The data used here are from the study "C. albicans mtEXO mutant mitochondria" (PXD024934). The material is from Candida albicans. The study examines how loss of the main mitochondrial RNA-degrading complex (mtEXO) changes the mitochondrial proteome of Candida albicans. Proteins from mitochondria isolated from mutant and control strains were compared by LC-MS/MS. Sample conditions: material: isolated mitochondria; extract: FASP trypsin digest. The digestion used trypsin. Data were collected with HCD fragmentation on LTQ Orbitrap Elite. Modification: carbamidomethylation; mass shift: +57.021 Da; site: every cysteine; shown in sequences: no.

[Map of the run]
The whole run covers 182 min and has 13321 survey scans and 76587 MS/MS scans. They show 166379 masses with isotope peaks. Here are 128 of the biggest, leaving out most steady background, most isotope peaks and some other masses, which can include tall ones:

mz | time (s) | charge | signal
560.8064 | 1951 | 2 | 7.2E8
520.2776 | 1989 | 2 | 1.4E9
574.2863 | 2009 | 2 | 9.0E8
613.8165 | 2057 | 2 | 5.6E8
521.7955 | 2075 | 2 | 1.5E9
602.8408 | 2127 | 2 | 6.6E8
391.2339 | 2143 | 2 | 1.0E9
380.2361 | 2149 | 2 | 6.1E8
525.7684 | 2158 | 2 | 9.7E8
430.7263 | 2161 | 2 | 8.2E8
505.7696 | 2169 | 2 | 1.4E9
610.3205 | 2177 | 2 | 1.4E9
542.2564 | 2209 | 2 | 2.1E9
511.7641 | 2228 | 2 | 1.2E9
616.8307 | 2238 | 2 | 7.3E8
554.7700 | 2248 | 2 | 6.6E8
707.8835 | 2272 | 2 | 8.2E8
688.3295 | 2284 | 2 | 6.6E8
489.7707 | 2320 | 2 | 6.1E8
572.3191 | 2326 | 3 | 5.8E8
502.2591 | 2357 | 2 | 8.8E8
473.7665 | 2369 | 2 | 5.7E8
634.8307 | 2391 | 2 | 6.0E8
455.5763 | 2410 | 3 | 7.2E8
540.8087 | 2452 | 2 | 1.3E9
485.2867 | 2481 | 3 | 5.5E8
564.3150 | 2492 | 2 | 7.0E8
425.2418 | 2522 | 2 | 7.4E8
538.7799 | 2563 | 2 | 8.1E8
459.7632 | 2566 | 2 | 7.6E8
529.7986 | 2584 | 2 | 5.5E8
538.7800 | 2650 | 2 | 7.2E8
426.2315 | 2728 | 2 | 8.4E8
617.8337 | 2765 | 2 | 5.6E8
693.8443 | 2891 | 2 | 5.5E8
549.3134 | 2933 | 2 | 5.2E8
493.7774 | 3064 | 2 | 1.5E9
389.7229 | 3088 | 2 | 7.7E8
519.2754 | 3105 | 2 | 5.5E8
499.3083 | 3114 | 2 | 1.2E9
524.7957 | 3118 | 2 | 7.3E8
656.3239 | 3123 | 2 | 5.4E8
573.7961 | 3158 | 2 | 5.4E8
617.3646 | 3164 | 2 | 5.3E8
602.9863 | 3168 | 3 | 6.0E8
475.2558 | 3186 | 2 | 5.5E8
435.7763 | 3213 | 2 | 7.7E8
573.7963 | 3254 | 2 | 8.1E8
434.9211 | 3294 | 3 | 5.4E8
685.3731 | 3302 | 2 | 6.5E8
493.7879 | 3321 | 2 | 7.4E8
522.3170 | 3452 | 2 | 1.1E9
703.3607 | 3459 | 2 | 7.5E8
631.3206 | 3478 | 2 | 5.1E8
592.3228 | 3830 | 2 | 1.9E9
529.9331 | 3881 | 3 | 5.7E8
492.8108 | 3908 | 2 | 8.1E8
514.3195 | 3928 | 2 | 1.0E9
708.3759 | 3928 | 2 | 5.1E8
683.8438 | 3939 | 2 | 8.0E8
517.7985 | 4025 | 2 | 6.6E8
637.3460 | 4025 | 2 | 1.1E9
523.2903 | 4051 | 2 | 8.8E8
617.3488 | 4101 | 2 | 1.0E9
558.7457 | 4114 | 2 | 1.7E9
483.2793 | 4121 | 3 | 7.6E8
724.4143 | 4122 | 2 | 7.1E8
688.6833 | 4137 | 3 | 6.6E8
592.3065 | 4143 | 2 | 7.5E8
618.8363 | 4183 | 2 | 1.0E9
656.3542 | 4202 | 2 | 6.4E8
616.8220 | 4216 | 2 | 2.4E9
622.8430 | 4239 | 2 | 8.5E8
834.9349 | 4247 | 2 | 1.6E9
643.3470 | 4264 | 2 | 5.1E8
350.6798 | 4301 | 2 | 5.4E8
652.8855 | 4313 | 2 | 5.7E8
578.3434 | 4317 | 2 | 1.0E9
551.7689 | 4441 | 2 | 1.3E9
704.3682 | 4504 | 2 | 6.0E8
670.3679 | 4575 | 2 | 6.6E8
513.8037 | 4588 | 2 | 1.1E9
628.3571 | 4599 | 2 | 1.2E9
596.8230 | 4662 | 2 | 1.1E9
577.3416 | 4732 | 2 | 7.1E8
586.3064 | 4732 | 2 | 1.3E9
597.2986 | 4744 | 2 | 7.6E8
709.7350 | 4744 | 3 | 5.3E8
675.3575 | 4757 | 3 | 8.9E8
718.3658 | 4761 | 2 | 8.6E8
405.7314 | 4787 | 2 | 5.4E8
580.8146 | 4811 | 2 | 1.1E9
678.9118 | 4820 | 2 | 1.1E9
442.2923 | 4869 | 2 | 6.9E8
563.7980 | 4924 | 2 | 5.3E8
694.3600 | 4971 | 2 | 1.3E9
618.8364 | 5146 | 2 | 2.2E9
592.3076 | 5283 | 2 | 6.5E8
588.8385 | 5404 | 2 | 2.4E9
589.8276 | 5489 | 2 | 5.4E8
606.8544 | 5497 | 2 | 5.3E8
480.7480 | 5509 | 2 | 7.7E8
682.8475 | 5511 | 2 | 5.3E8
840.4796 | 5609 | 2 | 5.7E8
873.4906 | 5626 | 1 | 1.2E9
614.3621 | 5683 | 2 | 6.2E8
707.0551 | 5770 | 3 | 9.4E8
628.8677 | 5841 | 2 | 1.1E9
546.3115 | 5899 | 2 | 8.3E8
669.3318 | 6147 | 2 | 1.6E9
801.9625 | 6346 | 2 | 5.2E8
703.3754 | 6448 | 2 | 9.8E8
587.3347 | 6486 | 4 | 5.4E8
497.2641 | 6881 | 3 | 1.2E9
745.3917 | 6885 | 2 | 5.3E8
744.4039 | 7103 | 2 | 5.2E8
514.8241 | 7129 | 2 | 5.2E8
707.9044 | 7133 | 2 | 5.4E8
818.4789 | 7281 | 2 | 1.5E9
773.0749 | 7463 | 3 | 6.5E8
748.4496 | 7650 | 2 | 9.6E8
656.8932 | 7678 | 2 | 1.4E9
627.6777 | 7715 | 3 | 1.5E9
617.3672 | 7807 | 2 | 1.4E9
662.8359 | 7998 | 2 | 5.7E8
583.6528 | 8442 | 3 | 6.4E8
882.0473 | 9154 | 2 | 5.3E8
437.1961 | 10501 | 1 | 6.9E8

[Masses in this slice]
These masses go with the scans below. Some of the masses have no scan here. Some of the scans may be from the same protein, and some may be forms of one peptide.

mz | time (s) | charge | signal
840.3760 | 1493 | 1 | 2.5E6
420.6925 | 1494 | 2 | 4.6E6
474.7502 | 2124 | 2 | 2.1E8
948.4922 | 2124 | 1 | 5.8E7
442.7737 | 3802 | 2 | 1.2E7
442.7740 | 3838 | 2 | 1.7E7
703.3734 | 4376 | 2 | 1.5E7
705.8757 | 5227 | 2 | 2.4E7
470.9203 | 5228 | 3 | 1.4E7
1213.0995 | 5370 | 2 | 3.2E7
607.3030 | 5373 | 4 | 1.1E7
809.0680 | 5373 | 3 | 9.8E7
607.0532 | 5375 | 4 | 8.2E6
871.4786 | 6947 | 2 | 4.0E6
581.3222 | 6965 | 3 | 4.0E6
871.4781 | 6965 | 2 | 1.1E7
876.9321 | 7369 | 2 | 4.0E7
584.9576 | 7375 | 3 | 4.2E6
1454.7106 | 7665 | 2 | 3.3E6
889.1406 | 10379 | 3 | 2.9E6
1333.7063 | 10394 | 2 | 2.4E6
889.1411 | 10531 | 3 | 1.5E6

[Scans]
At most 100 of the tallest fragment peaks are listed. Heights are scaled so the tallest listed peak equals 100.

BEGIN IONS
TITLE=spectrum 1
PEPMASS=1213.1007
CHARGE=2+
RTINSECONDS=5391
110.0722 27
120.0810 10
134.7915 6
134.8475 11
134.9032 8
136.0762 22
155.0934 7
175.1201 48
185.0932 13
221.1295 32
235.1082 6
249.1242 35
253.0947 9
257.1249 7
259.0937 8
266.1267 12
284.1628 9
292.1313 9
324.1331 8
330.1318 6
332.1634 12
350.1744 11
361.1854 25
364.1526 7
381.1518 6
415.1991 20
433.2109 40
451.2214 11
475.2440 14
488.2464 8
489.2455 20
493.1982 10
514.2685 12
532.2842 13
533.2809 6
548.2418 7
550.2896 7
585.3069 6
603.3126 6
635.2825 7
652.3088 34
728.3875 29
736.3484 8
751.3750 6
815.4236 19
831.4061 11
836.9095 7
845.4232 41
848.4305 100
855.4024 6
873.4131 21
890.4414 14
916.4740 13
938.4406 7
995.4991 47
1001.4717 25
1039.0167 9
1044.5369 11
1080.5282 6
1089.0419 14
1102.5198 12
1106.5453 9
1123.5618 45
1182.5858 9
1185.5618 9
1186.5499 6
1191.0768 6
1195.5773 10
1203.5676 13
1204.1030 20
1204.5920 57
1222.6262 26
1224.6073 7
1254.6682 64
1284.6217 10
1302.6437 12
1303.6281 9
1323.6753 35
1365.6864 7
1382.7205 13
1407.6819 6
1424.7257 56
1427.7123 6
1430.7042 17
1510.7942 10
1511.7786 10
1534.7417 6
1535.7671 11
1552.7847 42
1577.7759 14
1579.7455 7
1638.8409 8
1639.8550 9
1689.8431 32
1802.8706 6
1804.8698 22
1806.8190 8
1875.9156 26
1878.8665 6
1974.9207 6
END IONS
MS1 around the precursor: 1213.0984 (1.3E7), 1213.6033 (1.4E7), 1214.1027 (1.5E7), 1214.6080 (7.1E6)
Labelled peaks: y1 +R = 175.1201, y3 +GE = 361.1854, y4 +Q = 489.2455, y5 +Y = 652.3088, y6 +V = 751.3750, y7 +P = 848.4305, y8 +F = 995.4991, y9 +Q = 1123.5618, y10 +V = 1222.6262, y11 +T = 1323.6753, y12 +T = 1424.7257, y13 +Q = 1552.7847, y14 +H = 1689.8431, y14++ = 845.4232, y15 +D = 1804.8698, y16 +A = 1875.9156, y19++ +TTV = 1089.0419, b2 +TF = 249.1242, b3 +T = 350.1744, b4 +T = 451.2214, b5 +V = 550.2896, b7 +AD = 736.3484, b8 +H = 873.4131, b9 +Q = 1001.4717, b10 +T = 1102.5198, b11 +T = 1203.5676, b12 +V = 1302.6437, b13 +Q = 1430.7042, b14 +F = 1577.7759, y5-NH3 = 635.2825, y7-NH3 = 831.4061, y9-NH3 = 1106.5453, y12-NH3 = 1407.6819, y13-NH3 = 1535.7671, y14-NH3++ = 836.9095, y19-NH3++ = 1080.5282, b3-H2O = 332.1634, b4-H2O = 433.2109, b5-H2O = 532.2842, b6-H2O = 603.3126, b8-H2O = 855.4024, b11-H2O = 1185.5618, b11-NH3 = 1186.5499, b12-H2O = 1284.6217, a2 = 221.1295, parent-H2O++ = 1204.1030, parent-NH3++ = 1204.5920, int. DH = 253.0947, int. HQ = 266.1267, int. YQ = 292.1313, int. ADH = 324.1331, int. DHQ = 381.1518, Imm-H = 110.0722, Imm-F = 120.0810, Imm-Y = 136.0762
Peptide: TFTTVADHQTTVQFPVYQGER
P(correct): 99%
Other contenders: nothing close
Likely co-fragmented peptide: YAEEMYQQQPIQTSPGVWNR, 2+, precursor 1213.07. Ions: b2 = 235.1082, b3 = 364.1526, y3 = 475.2440, b4 = 493.1982, y6 = 728.3875, y7 = 815.4236, y8 = 916.4740, y11 = 1254.6682, y12 = 1382.7205, y14 = 1638.8409

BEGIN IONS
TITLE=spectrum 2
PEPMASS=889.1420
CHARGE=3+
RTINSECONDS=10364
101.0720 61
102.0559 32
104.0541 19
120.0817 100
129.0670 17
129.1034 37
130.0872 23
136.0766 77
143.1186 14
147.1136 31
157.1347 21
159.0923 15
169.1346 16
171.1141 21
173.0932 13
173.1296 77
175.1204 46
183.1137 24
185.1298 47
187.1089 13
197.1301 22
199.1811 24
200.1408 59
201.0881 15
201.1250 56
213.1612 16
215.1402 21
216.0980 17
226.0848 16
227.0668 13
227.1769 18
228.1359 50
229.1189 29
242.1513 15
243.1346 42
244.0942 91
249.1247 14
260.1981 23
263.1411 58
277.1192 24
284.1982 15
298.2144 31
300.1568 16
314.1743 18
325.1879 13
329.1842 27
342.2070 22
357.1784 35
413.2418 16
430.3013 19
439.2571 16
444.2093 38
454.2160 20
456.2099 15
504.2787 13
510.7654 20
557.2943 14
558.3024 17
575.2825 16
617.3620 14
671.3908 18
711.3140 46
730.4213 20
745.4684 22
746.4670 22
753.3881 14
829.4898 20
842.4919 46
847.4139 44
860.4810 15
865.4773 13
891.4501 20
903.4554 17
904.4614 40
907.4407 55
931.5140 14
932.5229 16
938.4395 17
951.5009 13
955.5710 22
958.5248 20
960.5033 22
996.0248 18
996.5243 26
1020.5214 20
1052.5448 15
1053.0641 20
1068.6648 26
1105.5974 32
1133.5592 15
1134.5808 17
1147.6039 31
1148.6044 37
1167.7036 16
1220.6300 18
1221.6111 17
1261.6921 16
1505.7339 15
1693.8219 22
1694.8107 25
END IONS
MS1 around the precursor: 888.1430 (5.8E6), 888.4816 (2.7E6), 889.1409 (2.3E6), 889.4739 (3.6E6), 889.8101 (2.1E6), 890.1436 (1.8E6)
Labelled peaks: y1 +K = 147.1136, y2 +L = 260.1981, y4 +GI = 430.3013, y7 +DAN = 730.4213, y8 +V = 829.4898, y9 +E = 958.5248, y10 +F = 1105.5974, b2 +NI = 228.1359, b3 +P = 325.1879, b9 = 938.4395, b11 +PV = 1134.5808, y1-H2O = 129.1034, y1-NH3 = 130.0872, a2 = 200.1408, Imm-Q = 101.0720, Imm-E = 102.0559, Imm-M = 104.0541, Imm-F = 120.0817
Peptide: NIPPMQAGEPVLEAIFEVDANGILK
P(correct): 90%
Other contenders: nothing close

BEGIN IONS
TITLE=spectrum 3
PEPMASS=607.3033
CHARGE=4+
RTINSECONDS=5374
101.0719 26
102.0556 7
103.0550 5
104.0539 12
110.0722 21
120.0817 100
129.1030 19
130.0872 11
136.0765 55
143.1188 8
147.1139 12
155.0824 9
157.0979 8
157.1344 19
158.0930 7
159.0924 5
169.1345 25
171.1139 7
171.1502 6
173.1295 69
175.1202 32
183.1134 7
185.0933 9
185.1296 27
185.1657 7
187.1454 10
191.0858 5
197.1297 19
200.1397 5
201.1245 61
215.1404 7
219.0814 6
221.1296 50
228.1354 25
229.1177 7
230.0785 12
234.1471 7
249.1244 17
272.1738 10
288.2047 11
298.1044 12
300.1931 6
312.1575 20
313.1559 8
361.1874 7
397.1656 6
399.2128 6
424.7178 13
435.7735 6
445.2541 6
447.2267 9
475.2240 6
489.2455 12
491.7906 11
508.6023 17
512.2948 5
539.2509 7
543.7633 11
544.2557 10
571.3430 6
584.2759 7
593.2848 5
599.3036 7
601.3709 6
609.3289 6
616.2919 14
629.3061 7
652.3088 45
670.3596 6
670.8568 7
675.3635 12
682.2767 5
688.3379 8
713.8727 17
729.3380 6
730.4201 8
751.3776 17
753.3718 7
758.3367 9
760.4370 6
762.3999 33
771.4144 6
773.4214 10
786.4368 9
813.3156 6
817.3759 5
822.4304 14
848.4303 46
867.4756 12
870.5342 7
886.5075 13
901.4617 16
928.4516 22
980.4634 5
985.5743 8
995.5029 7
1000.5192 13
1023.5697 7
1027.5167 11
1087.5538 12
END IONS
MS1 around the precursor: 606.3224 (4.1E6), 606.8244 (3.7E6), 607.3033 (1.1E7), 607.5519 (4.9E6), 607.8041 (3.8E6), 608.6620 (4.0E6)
Labelled peaks: y1 +R = 175.1202, y3 +GE = 361.1874, y4 +Q = 489.2455, y5 +Y = 652.3088, y6 +V = 751.3776, y7 +P = 848.4303, y7++ = 424.7178, y8 +F = 995.5029, b2 +TF = 249.1244, y1-NH3 = 158.0930, b11-H2O++ = 593.2848, a2 = 221.1296, Imm-Q = 101.0719, Imm-E = 102.0556, Imm-H = 110.0722, Imm-F = 120.0817, Imm-Y = 136.0765
Peptide: TFTTVADHQTTVQFPVYQGER isolated at M+1
P(correct): 90%
Other contenders: nothing close

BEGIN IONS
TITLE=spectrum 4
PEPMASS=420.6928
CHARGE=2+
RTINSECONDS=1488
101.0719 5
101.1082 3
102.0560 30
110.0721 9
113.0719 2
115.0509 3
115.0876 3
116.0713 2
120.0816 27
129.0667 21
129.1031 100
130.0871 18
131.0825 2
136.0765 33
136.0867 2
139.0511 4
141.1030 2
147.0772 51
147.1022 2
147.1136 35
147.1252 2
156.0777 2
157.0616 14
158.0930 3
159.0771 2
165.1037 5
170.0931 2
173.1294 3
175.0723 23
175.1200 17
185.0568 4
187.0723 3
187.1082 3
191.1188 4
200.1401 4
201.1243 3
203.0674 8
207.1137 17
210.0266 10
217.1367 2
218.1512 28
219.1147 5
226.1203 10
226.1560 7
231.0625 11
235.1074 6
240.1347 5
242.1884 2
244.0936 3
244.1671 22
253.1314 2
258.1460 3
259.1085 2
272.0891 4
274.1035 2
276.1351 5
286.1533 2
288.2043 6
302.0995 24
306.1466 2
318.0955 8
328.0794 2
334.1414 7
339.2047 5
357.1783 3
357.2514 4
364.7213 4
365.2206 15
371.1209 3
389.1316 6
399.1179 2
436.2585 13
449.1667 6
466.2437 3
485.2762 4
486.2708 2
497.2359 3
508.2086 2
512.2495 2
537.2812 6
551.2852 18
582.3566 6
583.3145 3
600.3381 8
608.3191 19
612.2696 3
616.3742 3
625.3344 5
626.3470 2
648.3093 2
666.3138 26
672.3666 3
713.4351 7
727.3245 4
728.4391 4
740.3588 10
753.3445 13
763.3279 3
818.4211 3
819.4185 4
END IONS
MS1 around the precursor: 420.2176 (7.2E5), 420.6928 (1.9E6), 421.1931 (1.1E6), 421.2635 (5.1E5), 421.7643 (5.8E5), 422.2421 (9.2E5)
Labelled peaks: y1 +K = 147.1136, y2 +A = 218.1512, y3 +F = 365.2206, y4 +A = 436.2585, y5 +D = 551.2852, y6 +D = 666.3138, y7 +S = 753.3445, b2 +SS = 175.0723, y1-H2O = 129.1031, y1-NH3 = 130.0871, y2-H2O = 200.1401, y2-NH3 = 201.1243, b2-H2O = 157.0616, b3-H2O = 272.0891, a2 = 147.0772, int. DDA = 302.0995, int. SDD = 318.0955, int. DAF = 334.1414, int. SDDA = 389.1316, int. DDAF = 449.1667, Imm-K = 101.1082, Imm-F = 120.0816
Peptide: SSDDAFAK
P(correct): 99%
Other contenders: nothing close

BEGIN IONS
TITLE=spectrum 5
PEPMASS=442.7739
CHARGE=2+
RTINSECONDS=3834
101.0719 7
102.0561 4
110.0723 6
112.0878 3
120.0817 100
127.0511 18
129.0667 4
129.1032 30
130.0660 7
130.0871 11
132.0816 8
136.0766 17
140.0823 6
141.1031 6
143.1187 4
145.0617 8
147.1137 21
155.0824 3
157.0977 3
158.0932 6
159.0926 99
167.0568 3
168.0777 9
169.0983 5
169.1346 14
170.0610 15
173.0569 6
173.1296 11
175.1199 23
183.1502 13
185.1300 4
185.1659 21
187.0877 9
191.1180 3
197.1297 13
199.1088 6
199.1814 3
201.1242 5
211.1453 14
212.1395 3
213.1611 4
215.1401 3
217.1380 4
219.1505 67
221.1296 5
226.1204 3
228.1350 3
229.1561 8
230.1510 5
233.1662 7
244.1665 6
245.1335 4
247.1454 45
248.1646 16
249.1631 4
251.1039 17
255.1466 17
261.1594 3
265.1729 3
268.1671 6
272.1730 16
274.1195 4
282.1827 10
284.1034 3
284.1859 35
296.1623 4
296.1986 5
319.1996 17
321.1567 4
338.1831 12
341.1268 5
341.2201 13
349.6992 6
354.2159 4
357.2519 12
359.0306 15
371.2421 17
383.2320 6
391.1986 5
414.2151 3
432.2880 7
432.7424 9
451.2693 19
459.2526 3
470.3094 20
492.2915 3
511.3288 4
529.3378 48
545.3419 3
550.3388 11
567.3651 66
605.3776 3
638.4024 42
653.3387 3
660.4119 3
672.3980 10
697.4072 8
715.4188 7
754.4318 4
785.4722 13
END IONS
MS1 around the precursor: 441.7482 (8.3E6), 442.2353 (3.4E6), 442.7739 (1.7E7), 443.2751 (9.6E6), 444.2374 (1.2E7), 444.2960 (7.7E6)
Labelled peaks: y1 +R = 175.1199, y2 +P = 272.1730, y3 +V = 371.2421, y4 +V = 470.3094, y5 +P = 567.3651, y5++ = 284.1859, y6 +A = 638.4024, y7 +F = 785.4722, b2 +VF = 247.1454, y1-NH3 = 158.0932, y2-NH3 = 255.1466, y3-NH3 = 354.2159, y5-NH3 = 550.3388, a2 = 219.1505, int. APV = 268.1671, int. PVV = 296.1986, Imm-R-NH3 = 112.0878, Imm-F = 120.0817
Peptide: VFAPVVPR
P(correct): 99%
Other contenders: nothing close

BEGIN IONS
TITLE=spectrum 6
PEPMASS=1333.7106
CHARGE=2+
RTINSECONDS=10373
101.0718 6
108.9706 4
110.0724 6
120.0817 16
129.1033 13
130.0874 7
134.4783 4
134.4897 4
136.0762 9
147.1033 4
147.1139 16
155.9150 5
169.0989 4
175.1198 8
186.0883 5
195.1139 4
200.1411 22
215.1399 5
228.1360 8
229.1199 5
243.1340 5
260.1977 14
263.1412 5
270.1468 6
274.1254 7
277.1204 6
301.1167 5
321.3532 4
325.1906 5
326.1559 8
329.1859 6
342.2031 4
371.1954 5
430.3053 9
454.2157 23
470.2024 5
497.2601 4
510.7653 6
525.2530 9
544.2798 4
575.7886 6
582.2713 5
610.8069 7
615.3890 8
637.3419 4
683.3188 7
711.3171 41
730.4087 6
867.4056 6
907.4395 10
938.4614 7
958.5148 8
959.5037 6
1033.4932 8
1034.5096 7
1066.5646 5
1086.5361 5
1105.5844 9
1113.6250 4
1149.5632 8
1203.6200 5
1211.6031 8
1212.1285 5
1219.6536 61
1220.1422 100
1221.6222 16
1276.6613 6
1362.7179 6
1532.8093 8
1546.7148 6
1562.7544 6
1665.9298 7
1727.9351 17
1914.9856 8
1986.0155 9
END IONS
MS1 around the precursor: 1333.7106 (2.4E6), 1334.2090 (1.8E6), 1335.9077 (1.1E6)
Labelled peaks: y1 +K = 147.1139, y2 +L = 260.1977, y4 +GI = 430.3053, y6 +AN = 615.3890, y7 +D = 730.4087, y9 +EV = 958.5148, y10 +F = 1105.5844, y16 = 1727.9351, y23++ = 1219.6536, b2 +NI = 228.1360, b3 +P = 325.1906, b9 = 938.4614, y1-H2O = 129.1033, y1-NH3 = 130.0874, a2 = 200.1411, int. DAN = 301.1167, int. PPM = 326.1559, int. VLE = 342.2031, int. PPMQ = 454.2157, int. PPMQA = 525.2530, int. PPMQAG = 582.2713, Imm-Q = 101.0718, Imm-F = 120.0817
Peptide: NIPPMQAGEPVLEAIFEVDANGILK isolated at M+1
P(correct): 90%
Other contenders: nothing close

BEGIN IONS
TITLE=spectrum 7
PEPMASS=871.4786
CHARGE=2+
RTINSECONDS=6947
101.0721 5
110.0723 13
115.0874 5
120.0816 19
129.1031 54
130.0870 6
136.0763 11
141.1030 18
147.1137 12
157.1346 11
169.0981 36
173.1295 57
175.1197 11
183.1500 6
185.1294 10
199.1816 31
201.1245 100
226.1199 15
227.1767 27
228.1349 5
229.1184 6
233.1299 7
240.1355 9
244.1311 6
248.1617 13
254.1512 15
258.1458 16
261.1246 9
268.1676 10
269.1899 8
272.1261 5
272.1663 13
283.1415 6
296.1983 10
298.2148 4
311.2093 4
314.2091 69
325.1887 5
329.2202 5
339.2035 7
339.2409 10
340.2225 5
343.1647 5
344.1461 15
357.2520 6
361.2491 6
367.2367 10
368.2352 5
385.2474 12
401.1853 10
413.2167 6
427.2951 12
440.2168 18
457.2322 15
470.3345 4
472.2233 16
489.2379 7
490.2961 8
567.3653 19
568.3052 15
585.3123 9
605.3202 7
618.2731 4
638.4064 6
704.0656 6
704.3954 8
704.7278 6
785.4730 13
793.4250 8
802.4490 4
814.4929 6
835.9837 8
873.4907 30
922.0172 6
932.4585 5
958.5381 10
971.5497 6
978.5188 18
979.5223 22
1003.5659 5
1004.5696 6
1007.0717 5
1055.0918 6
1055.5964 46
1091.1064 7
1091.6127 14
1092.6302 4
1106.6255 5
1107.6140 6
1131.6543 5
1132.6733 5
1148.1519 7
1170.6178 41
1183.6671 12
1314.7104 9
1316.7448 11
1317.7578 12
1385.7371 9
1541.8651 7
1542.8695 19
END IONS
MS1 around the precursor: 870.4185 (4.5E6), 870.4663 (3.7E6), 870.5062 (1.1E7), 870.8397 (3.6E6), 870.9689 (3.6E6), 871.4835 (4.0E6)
Compared with scan 5, the neutral mass is about 857.41 Da heavier. The peaks in common include that scan's y1, y5, y6 and y7.
Labelled peaks: y1 +R = 175.1197, y5 = 567.3653, y6 +A = 638.4064, y7 +F = 785.4730, y10 +GNV = 1055.5964, y11 +Q = 1183.6671, y12 +M = 1314.7104, y13 +A = 1385.7371, b2 +SL = 201.1245, b3 +G = 258.1458, b3-H2O = 240.1355, b4-H2O = 339.2035, a2 = 173.1295, int. GVA = 228.1349, int. APV = 268.1676, int. PVV = 296.1983, int. APVV = 367.2367, Imm-Q = 101.0721, Imm-F = 120.0816
Peptide: SLGVAMQGNVFAPVVPR
P(correct): 99%
Other contenders: nothing close

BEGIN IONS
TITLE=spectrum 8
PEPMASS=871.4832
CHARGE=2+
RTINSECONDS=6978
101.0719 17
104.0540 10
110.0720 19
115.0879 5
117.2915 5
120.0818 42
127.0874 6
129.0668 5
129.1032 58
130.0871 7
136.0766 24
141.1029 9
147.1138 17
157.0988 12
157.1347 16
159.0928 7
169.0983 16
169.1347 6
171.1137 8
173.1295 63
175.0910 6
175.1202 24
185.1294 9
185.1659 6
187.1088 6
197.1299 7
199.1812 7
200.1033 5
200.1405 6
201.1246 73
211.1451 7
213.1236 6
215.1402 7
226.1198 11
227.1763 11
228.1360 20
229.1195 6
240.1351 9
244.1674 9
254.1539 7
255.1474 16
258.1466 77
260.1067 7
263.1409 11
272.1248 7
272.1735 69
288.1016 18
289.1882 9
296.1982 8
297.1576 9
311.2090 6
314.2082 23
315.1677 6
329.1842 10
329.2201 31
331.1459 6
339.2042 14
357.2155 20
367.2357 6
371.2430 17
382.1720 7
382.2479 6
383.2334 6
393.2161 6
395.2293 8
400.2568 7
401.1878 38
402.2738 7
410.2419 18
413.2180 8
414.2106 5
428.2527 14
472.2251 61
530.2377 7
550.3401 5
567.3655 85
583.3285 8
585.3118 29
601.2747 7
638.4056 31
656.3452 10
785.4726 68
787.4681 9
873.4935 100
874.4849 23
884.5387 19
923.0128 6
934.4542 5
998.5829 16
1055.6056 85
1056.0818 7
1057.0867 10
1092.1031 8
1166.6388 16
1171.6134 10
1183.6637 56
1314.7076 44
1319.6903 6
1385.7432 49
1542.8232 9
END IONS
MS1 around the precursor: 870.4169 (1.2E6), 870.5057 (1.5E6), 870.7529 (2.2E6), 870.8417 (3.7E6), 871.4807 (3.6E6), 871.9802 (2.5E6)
The same precursor as scan 7. Recurring here: that scan's y1, y5, y6, y7, y10, y11, y12 and y13.
Labelled peaks: y1 +R = 175.1202, y2 +P = 272.1735, y3 +V = 371.2430, y5 +PV = 567.3655, y6 +A = 638.4056, y7 +F = 785.4726, y8 +V = 884.5387, y9 +N = 998.5829, y10 +G = 1055.6056, y11 +Q = 1183.6637, y12 +M = 1314.7076, y13 +A = 1385.7432, b2 +SL = 201.1246, b3 +G = 258.1466, b4 +V = 357.2155, b5 +A = 428.2527, y2-NH3 = 255.1474, y5-NH3 = 550.3401, y11-NH3 = 1166.6388, b3-H2O = 240.1351, b4-H2O = 339.2042, b5-H2O = 410.2419, a2 = 173.1295, a4 = 329.2201, a5 = 400.2568, int. GV-CO = 129.1032, int. AP-CO = 141.1029, int. GV = 157.0988, int. AP = 169.0983, int. PV-CO = 169.1347, int. LG = 171.1137, int. PV = 197.1299, int. GVA = 228.1360, int. MQ = 260.1067, int. PVV = 296.1982, int. AMQ = 331.1459, int. APVV = 367.2357, Imm-Q = 101.0719, Imm-M = 104.0540, Imm-F = 120.0818
Peptide: SLGVAMQGNVFAPVVPR
P(correct): 99%
Other contenders: nothing close

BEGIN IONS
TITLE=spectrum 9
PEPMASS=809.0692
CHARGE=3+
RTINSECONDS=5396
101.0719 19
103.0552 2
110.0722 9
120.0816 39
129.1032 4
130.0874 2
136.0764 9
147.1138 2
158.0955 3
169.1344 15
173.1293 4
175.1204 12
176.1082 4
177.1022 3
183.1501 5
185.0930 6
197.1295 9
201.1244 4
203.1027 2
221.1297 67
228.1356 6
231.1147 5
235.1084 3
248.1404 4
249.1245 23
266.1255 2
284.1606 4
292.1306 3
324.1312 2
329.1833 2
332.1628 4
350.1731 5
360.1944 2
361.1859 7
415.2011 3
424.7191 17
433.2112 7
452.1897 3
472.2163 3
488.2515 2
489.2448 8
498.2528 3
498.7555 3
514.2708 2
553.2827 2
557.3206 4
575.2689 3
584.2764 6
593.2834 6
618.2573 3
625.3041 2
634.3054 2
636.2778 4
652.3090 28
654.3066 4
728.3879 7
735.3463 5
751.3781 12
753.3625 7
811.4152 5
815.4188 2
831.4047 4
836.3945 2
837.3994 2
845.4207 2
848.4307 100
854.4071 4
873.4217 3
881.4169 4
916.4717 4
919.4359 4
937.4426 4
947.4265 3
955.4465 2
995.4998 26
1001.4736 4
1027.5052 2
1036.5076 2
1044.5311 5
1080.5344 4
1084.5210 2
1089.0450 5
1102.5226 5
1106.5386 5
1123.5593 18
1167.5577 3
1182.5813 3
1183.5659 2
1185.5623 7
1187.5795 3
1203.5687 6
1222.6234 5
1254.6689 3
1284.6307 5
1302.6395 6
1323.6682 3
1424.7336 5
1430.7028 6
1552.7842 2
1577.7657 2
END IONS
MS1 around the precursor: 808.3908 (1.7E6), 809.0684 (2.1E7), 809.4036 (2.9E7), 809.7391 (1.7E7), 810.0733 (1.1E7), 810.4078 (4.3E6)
Same neutral mass as scan 1, in a different charge state and at about the same time. Recurring here: scan 1's y8, y9, y10, y11, y12, y13, y14++ and y19++.
Labelled peaks: y1 +R = 175.1204, y3 +GE = 361.1859, y4 +Q = 489.2448, y5 +Y = 652.3090, y6 +V = 751.3781, y7 +P = 848.4307, y7++ = 424.7191, y8 +F = 995.4998, y8++ = 498.2528, y9 +Q = 1123.5593, y10 +V = 1222.6234, y11 +T = 1323.6682, y12 +T = 1424.7336, y13 +Q = 1552.7842, y14++ +H = 845.4207, y19++ = 1089.0450, b2 +TF = 249.1245, b3 +T = 350.1731, b8 = 873.4217, b9 +Q = 1001.4736, b10 +T = 1102.5226, b11 +T = 1203.5687, b12 +V = 1302.6395, b13 +Q = 1430.7028, b14 +F = 1577.7657, y1-NH3 = 158.0955, y4-NH3 = 472.2163, y7-NH3 = 831.4047, y9-NH3 = 1106.5386, y9-H2O++ = 553.2827, y19-NH3++ = 1080.5344, b2-H2O = 231.1147, b3-H2O = 332.1628, b4-H2O = 433.2112, b10-H2O = 1084.5210, b11-H2O = 1185.5623, b11-H2O++ = 593.2834, b12-H2O = 1284.6307, a2 = 221.1297, int. PV-CO = 169.1344, int. TV-CO = 173.1293, int. TT-H2O = 185.0930, int. PV = 197.1295, int. TV = 201.1244, int. TT = 203.1027, int. VQ = 228.1356, int. HQ = 266.1255, int. YQ = 292.1306, int. ADH = 324.1312, int. TVQ = 329.1833, int. PVY = 360.1944, int. ADHQ = 452.1897, int. PVYQ = 488.2515, Imm-Q = 101.0719, Imm-H = 110.0722, Imm-F = 120.0816, Imm-Y = 136.0764, y8++ isotope = 498.7555
Peptide: TFTTVADHQTTVQFPVYQGER
P(correct): 99%
Other contenders: nothing close
Likely co-fragmented peptide: YAEEMYQQQPIQTSPGVWNR, 3+, precursor 809.05. Ions: b2 = 235.1084, y6 = 728.3879, y7 = 815.4188, y8 = 916.4717, y9 = 1044.5311, y11 = 1254.6689

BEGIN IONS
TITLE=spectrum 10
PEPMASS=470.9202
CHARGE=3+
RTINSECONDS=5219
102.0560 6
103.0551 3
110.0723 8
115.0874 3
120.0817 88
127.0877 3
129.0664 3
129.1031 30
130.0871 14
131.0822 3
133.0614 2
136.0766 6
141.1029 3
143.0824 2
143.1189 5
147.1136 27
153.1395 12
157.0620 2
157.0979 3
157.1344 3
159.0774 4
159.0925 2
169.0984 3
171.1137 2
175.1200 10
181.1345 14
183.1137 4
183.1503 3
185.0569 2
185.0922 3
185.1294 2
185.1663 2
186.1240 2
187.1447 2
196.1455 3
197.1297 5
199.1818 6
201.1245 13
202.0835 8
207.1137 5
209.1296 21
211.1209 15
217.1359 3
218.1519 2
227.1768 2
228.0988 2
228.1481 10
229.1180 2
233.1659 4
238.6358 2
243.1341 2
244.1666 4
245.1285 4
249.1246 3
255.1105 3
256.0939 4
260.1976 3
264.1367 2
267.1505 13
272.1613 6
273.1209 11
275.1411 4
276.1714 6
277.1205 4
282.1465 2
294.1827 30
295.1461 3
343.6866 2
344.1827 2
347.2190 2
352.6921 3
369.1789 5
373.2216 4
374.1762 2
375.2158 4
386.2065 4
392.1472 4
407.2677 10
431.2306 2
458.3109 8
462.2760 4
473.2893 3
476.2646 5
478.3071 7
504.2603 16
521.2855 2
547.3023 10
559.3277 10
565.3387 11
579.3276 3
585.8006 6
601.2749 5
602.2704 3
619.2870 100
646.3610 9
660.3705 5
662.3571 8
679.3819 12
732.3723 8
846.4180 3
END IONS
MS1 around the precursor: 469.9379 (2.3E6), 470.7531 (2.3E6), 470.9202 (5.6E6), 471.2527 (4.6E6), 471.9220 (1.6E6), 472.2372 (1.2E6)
Labelled peaks: y1 +K = 147.1136, y2 +F = 294.1827, y3 +L = 407.2677, y4 +A = 478.3071, y5 +S = 565.3387, y6 +N = 679.3819, b2 +AR = 228.1481, b3 +F = 375.2158, b4 +E = 504.2603, b5 +D = 619.2870, b6 +I = 732.3723, b7 +N = 846.4180, y1-H2O = 129.1031, y1-NH3 = 130.0871, y2-H2O = 276.1714, y6-NH3 = 662.3571, b2-NH3 = 211.1209, b5-H2O = 601.2749, a3 = 347.2190, a4 = 476.2646, int. SA-CO = 131.0822, int. AL-CO = 157.1344, int. SA = 159.0774, int. AL = 185.1294, int. DI-CO = 201.1245, int. NS = 202.0835, int. DI = 229.1180, int. FE-CO = 249.1246, int. NSA-H2O = 255.1105, int. SAL = 272.1613, int. NSA = 273.1209, int. FE = 277.1205, int. INSA = 386.2065, int. FED = 392.1472, Imm-E = 102.0560, Imm-F = 120.0817
Peptide: ARFEDINSALFK
P(correct): 99%
Other contenders: nothing close

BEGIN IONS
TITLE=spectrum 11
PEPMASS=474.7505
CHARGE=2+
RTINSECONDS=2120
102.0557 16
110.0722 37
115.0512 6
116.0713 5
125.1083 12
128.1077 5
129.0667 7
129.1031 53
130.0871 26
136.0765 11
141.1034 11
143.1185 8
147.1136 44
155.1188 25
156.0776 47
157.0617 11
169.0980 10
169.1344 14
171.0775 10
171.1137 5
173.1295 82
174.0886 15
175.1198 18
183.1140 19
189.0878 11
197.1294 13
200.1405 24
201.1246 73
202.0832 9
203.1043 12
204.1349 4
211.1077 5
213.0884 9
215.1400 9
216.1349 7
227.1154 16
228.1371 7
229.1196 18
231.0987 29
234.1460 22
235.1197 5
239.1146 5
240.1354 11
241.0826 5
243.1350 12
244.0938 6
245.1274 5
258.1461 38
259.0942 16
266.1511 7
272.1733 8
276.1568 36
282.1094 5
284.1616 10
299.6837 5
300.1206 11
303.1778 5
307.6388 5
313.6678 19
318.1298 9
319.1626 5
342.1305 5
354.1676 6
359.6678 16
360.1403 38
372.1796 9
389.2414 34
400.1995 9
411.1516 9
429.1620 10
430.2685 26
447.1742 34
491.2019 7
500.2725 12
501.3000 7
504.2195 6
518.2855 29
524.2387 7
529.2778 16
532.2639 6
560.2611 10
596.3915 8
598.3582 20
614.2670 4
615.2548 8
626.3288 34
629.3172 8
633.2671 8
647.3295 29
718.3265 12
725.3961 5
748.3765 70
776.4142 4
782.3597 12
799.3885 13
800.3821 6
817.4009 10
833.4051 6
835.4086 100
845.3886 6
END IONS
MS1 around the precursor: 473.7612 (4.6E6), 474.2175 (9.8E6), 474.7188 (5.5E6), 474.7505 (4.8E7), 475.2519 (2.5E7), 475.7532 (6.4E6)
Labelled peaks: y1 +K = 147.1136, y2 +E = 276.1568, y3 +I = 389.2414, y4 +E = 518.2855, y5 +E = 647.3295, y6 +T = 748.3765, y7 +S = 835.4086, b2 +LS = 201.1246, b5 +TEE = 560.2611, y1-H2O = 129.1031, y1-NH3 = 130.0871, y2-H2O = 258.1461, y4-H2O = 500.2725, y5-H2O = 629.3172, y7-H2O = 817.4009, b2-H2O = 183.1140, b3-H2O = 284.1616, a2 = 173.1295, a5 = 532.2639, int. STE-H2O = 300.1206, int. STE = 318.1298, int. TEE-H2O = 342.1305, int. EEI-H2O = 354.1676, int. TEE = 360.1403, int. EEI = 372.1796, int. STEE = 447.1742, Imm-E = 102.0557
Peptide: LSTEEIEK
P(correct): 99%
Other contenders: nothing close

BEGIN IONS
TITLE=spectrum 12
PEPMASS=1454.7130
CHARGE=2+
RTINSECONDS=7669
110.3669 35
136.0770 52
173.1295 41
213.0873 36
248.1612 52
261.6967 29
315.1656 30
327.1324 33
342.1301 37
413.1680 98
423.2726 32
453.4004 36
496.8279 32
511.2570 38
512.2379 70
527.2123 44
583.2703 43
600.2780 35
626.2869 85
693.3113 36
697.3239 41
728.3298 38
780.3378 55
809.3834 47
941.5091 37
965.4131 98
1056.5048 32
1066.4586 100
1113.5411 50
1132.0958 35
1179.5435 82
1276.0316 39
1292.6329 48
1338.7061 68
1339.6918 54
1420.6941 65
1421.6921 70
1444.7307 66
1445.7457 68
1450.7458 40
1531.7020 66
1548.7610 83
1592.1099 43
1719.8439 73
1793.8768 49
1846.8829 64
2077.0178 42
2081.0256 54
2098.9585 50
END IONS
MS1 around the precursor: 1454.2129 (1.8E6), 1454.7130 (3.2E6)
Labelled peaks: y2 +TK = 248.1612, y6 = 693.3113, y7 +S = 780.3378, y9 +GQ = 965.4131, y10 +T = 1066.4586, y11 +L = 1179.5435, y12 +I = 1292.6329, y14 +GA = 1420.6941, y15 +Q = 1548.7610, y19 = 1846.8829, y21 +AY = 2081.0256, b3 +SIN = 315.1656, y15-NH3 = 1531.7020, b8-NH3 = 809.3834, a2 = 173.1295, int. NPD = 327.1324, int. PDE = 342.1301, int. PDEA = 413.1680, int. PDEAV = 512.2379, int. PDEAVA = 583.2703, Imm-Y = 136.0770, y14 isotope = 1421.6921
Peptide: SINPDEAVAYGAAVQGAILTGQSTNDDTK isolated at M+2
P(correct): 90%
Other contenders: nothing close

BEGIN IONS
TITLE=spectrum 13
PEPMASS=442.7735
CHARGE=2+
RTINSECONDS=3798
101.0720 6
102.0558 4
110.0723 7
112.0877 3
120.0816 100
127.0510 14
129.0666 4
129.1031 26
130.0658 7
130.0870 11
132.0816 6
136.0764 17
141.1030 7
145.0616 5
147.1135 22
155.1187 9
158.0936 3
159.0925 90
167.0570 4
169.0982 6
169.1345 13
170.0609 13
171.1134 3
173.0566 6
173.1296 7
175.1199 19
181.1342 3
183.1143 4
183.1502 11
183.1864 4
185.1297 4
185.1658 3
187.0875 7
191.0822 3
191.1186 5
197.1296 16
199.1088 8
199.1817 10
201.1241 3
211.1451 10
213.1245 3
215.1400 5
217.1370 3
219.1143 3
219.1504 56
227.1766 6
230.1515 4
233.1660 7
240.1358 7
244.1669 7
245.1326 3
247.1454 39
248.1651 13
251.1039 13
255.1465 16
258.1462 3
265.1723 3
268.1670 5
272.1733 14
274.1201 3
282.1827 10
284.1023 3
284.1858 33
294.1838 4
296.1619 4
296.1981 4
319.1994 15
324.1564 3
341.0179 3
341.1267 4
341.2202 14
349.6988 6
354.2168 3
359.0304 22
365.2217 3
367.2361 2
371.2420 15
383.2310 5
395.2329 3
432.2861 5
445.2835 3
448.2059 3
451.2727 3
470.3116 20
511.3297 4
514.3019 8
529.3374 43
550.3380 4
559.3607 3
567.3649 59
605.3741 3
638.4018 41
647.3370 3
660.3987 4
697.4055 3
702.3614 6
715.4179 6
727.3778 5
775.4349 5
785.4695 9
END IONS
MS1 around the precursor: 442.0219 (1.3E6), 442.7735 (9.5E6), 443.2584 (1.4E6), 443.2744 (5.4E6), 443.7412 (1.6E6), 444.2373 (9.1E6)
The same precursor as scan 5. Shared peaks include scan 5's y1, y2, y3, y4, y5, y5++, y6 and y7.
Labelled peaks: y1 +R = 175.1199, y2 +P = 272.1733, y3 +V = 371.2420, y4 +V = 470.3116, y5 +P = 567.3649, y5++ = 284.1858, y6 +A = 638.4018, y7 +F = 785.4695, b2 +VF = 247.1454, b5 +APV = 514.3019, y1-NH3 = 158.0936, y2-NH3 = 255.1465, y3-NH3 = 354.2168, y5-NH3 = 550.3380, a2 = 219.1504, int. APV = 268.1670, int. PVV = 296.1981, int. APVV = 367.2361, Imm-R-NH3 = 112.0877, Imm-F = 120.0816
Peptide: VFAPVVPR
P(correct): 99%
Other contenders: nothing close

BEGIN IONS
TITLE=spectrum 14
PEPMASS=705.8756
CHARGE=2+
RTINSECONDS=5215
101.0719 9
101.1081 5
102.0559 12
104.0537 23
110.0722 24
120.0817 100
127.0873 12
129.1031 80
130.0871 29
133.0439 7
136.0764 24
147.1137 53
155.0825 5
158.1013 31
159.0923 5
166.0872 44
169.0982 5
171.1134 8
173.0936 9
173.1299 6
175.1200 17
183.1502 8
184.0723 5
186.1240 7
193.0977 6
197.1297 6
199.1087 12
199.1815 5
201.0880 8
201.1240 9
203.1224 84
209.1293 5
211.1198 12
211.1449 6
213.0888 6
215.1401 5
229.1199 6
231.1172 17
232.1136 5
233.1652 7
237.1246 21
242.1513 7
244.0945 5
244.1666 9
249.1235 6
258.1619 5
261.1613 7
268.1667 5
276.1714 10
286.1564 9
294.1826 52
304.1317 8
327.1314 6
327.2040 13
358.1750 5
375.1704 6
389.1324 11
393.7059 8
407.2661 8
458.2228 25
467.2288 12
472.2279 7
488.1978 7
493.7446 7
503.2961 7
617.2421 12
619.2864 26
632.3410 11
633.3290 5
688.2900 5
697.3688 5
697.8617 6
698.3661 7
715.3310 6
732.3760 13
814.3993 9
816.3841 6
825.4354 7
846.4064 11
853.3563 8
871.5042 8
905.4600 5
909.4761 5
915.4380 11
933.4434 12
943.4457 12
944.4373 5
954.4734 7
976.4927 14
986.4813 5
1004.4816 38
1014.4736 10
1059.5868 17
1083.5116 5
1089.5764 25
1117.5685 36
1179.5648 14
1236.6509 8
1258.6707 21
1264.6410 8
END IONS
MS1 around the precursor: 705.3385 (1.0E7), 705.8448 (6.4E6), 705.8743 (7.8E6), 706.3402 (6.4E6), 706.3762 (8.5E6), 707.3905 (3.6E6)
Same neutral mass as scan 10, in a different charge state and at about the same time. The peaks in common include that scan's b5, b6, b7, y1, y2 and y3.
Labelled peaks: y1 +K = 147.1137, y2 +F = 294.1826, y3 +L = 407.2661, b5 = 619.2864, b6 +I = 732.3760, b7 +N = 846.4064, b8 +S = 933.4434, b8++ = 467.2288, b9 +A = 1004.4816, b10 +L = 1117.5685, b11 +F = 1264.6410, y1-H2O = 129.1031, y1-NH3 = 130.0871, y2-H2O = 276.1714, b2-NH3 = 211.1198, b6-NH3++ = 358.1750, b8-H2O = 915.4380, b8-H2O++ = 458.2228, b9-H2O = 986.4813, b9-H2O++ = 493.7446, a9 = 976.4927, a10 = 1089.5764, a11 = 1236.6509, parent-NH3++ = 697.3688, Imm-K = 101.1081, Imm-E = 102.0559, Imm-F = 120.0817
Peptide: ARFEDINSALFK
P(correct): 99%
Other contenders: nothing close

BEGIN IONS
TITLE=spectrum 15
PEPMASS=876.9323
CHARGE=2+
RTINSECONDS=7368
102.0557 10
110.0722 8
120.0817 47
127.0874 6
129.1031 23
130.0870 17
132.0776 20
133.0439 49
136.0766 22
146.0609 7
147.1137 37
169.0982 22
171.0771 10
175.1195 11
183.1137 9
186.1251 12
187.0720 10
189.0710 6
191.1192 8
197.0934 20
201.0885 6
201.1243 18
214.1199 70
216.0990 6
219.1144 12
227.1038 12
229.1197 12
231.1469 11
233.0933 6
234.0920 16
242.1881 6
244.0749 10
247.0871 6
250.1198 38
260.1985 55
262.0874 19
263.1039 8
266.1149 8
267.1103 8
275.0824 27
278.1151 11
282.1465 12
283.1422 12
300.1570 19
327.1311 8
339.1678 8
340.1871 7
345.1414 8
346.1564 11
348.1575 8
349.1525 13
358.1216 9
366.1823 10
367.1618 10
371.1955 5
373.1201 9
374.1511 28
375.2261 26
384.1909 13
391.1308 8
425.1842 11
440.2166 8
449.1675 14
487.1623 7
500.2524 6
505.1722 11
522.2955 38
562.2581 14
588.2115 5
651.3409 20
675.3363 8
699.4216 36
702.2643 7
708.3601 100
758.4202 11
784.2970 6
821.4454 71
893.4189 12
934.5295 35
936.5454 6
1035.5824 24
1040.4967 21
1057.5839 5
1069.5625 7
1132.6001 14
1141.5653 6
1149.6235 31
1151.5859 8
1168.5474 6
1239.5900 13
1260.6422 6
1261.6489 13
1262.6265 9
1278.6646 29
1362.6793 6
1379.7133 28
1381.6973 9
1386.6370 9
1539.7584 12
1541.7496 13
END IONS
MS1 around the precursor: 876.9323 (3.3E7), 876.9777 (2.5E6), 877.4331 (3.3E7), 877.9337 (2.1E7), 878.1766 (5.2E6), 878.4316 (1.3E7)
Labelled peaks: y1 +K = 147.1137, y2 +L = 260.1985, y3 +D = 375.2261, y4 +F = 522.2955, y5 +E = 651.3409, y6 +G = 708.3601, y7 +L = 821.4454, y8 +L = 934.5295, y9 +T = 1035.5824, y10 +N = 1149.6235, y11 +E = 1278.6646, y12 +T = 1379.7133, y13 +C = 1539.7584, b2 +VN = 214.1199, b3 +C = 374.1511, y1-H2O = 129.1031, y1-NH3 = 130.0870, y2-H2O = 242.1881, y10-NH3 = 1132.6001, y11-NH3 = 1261.6489, y12-NH3 = 1362.6793, b2-NH3 = 197.0934, a2 = 186.1251, a3 = 346.1564, int. GE = 187.0720, int. DL-CO = 201.1243, int. NT = 216.0990, int. DL = 229.1197, int. CT-CO = 234.0920, int. CT-H2O = 244.0749, int. NC-CO = 247.0871, int. CT = 262.0874, int. FD = 263.1039, int. NC = 275.0824, int. LGE-H2O = 282.1465, int. LGE = 300.1570, int. TEN-H2O = 327.1311, int. TEN = 345.1414, int. CTE-H2O = 373.1201, int. CTE = 391.1308, int. GEFD = 449.1675, int. NCTE = 505.1722, Imm-E = 102.0557, Imm-F = 120.0817, Imm-C(cam) = 133.0439
Peptide: VNCTENTLLGEFDLK
P(correct): 99%
Other contenders: nothing close

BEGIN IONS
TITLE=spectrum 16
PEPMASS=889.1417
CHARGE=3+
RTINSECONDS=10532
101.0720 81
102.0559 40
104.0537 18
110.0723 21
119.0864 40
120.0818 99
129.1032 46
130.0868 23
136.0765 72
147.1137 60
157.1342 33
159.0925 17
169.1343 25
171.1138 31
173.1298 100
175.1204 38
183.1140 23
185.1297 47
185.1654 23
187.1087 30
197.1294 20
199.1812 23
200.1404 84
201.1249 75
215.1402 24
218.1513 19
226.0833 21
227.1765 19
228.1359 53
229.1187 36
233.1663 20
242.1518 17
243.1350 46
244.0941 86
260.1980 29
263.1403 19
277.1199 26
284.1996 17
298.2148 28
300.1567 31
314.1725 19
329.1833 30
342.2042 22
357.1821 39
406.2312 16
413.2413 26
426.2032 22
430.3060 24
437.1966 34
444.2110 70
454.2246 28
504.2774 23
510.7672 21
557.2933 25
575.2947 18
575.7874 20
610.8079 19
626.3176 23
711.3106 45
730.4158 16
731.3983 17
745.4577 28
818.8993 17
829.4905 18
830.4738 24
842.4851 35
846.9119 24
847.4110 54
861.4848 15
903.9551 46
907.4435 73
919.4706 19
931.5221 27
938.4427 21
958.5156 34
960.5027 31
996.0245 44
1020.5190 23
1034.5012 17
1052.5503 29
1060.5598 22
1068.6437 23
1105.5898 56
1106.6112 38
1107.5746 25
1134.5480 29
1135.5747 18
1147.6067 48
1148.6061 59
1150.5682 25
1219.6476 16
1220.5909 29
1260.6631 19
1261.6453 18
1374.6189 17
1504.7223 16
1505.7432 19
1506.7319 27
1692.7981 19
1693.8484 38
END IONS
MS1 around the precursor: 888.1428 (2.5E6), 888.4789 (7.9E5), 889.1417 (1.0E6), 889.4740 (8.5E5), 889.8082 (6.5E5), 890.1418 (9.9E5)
Same precursor as scan 2, but 3 min later. The peaks in common include that scan's b9, y1, y2, y4, y7, y8, y9 and y10.
Labelled peaks: y1 +K = 147.1137, y2 +L = 260.1980, y4 +GI = 430.3060, y7 +DAN = 730.4158, y8 +V = 829.4905, y9 +E = 958.5156, y10 +F = 1105.5898, y23++ = 1219.6476, b2 +NI = 228.1359, b9 = 938.4427, b11 +PV = 1134.5480, y1-H2O = 129.1032, y1-NH3 = 130.0868, y8-H2O++ = 406.2312, a2 = 200.1404, Imm-Q = 101.0720, Imm-E = 102.0559, Imm-M = 104.0537, Imm-F = 120.0818
Peptide: NIPPMQAGEPVLEAIFEVDANGILK
P(correct): 90%
Other contenders: nothing close

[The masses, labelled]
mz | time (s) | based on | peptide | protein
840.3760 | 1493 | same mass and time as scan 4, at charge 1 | SSDDAFAK | SSB1
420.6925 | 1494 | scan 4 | SSDDAFAK | SSB1
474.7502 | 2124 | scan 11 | LSTEEIEK | SSB1
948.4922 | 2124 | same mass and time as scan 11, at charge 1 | LSTEEIEK | SSB1
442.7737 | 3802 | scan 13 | VFAPVVPR | SSB1
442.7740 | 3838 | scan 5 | VFAPVVPR | SSB1
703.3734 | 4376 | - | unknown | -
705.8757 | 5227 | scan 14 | ARFEDINSALFK | SSB1
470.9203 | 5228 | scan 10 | ARFEDINSALFK | SSB1
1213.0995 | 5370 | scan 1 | TFTTVADHQTTVQFPVYQGER | SSB1
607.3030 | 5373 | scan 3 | TFTTVADHQTTVQFPVYQGER isolated at M+1 | SSB1
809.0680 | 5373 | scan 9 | TFTTVADHQTTVQFPVYQGER | SSB1
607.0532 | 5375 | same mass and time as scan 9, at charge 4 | TFTTVADHQTTVQFPVYQGER | SSB1
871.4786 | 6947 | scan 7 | SLGVAMQGNVFAPVVPR | SSB1
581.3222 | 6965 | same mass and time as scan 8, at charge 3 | SLGVAMQGNVFAPVVPR | SSB1
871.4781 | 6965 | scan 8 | SLGVAMQGNVFAPVVPR | SSB1
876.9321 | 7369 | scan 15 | VNCTENTLLGEFDLK | SSB1
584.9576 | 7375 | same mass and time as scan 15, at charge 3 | VNCTENTLLGEFDLK | SSB1
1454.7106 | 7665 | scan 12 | SINPDEAVAYGAAVQGAILTGQSTNDDTK isolated at M+2 | SSB1
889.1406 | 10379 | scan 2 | NIPPMQAGEPVLEAIFEVDANGILK | SSB1
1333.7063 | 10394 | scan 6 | NIPPMQAGEPVLEAIFEVDANGILK isolated at M+1 | SSB1
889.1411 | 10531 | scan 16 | NIPPMQAGEPVLEAIFEVDANGILK | SSB1

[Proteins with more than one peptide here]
- Scans 1, 2, 3, 4, 5, 6, 7, 8, 9, 10, 11, 12, 13, 14, 15 and 16: 9 peptides of Hsp70 chaperone Ssb (SSB1, Q5A397). These scans cover residues 303-314, 365-393, 404-420, 431-491, 514-521 and 531-538 of its 613 residues.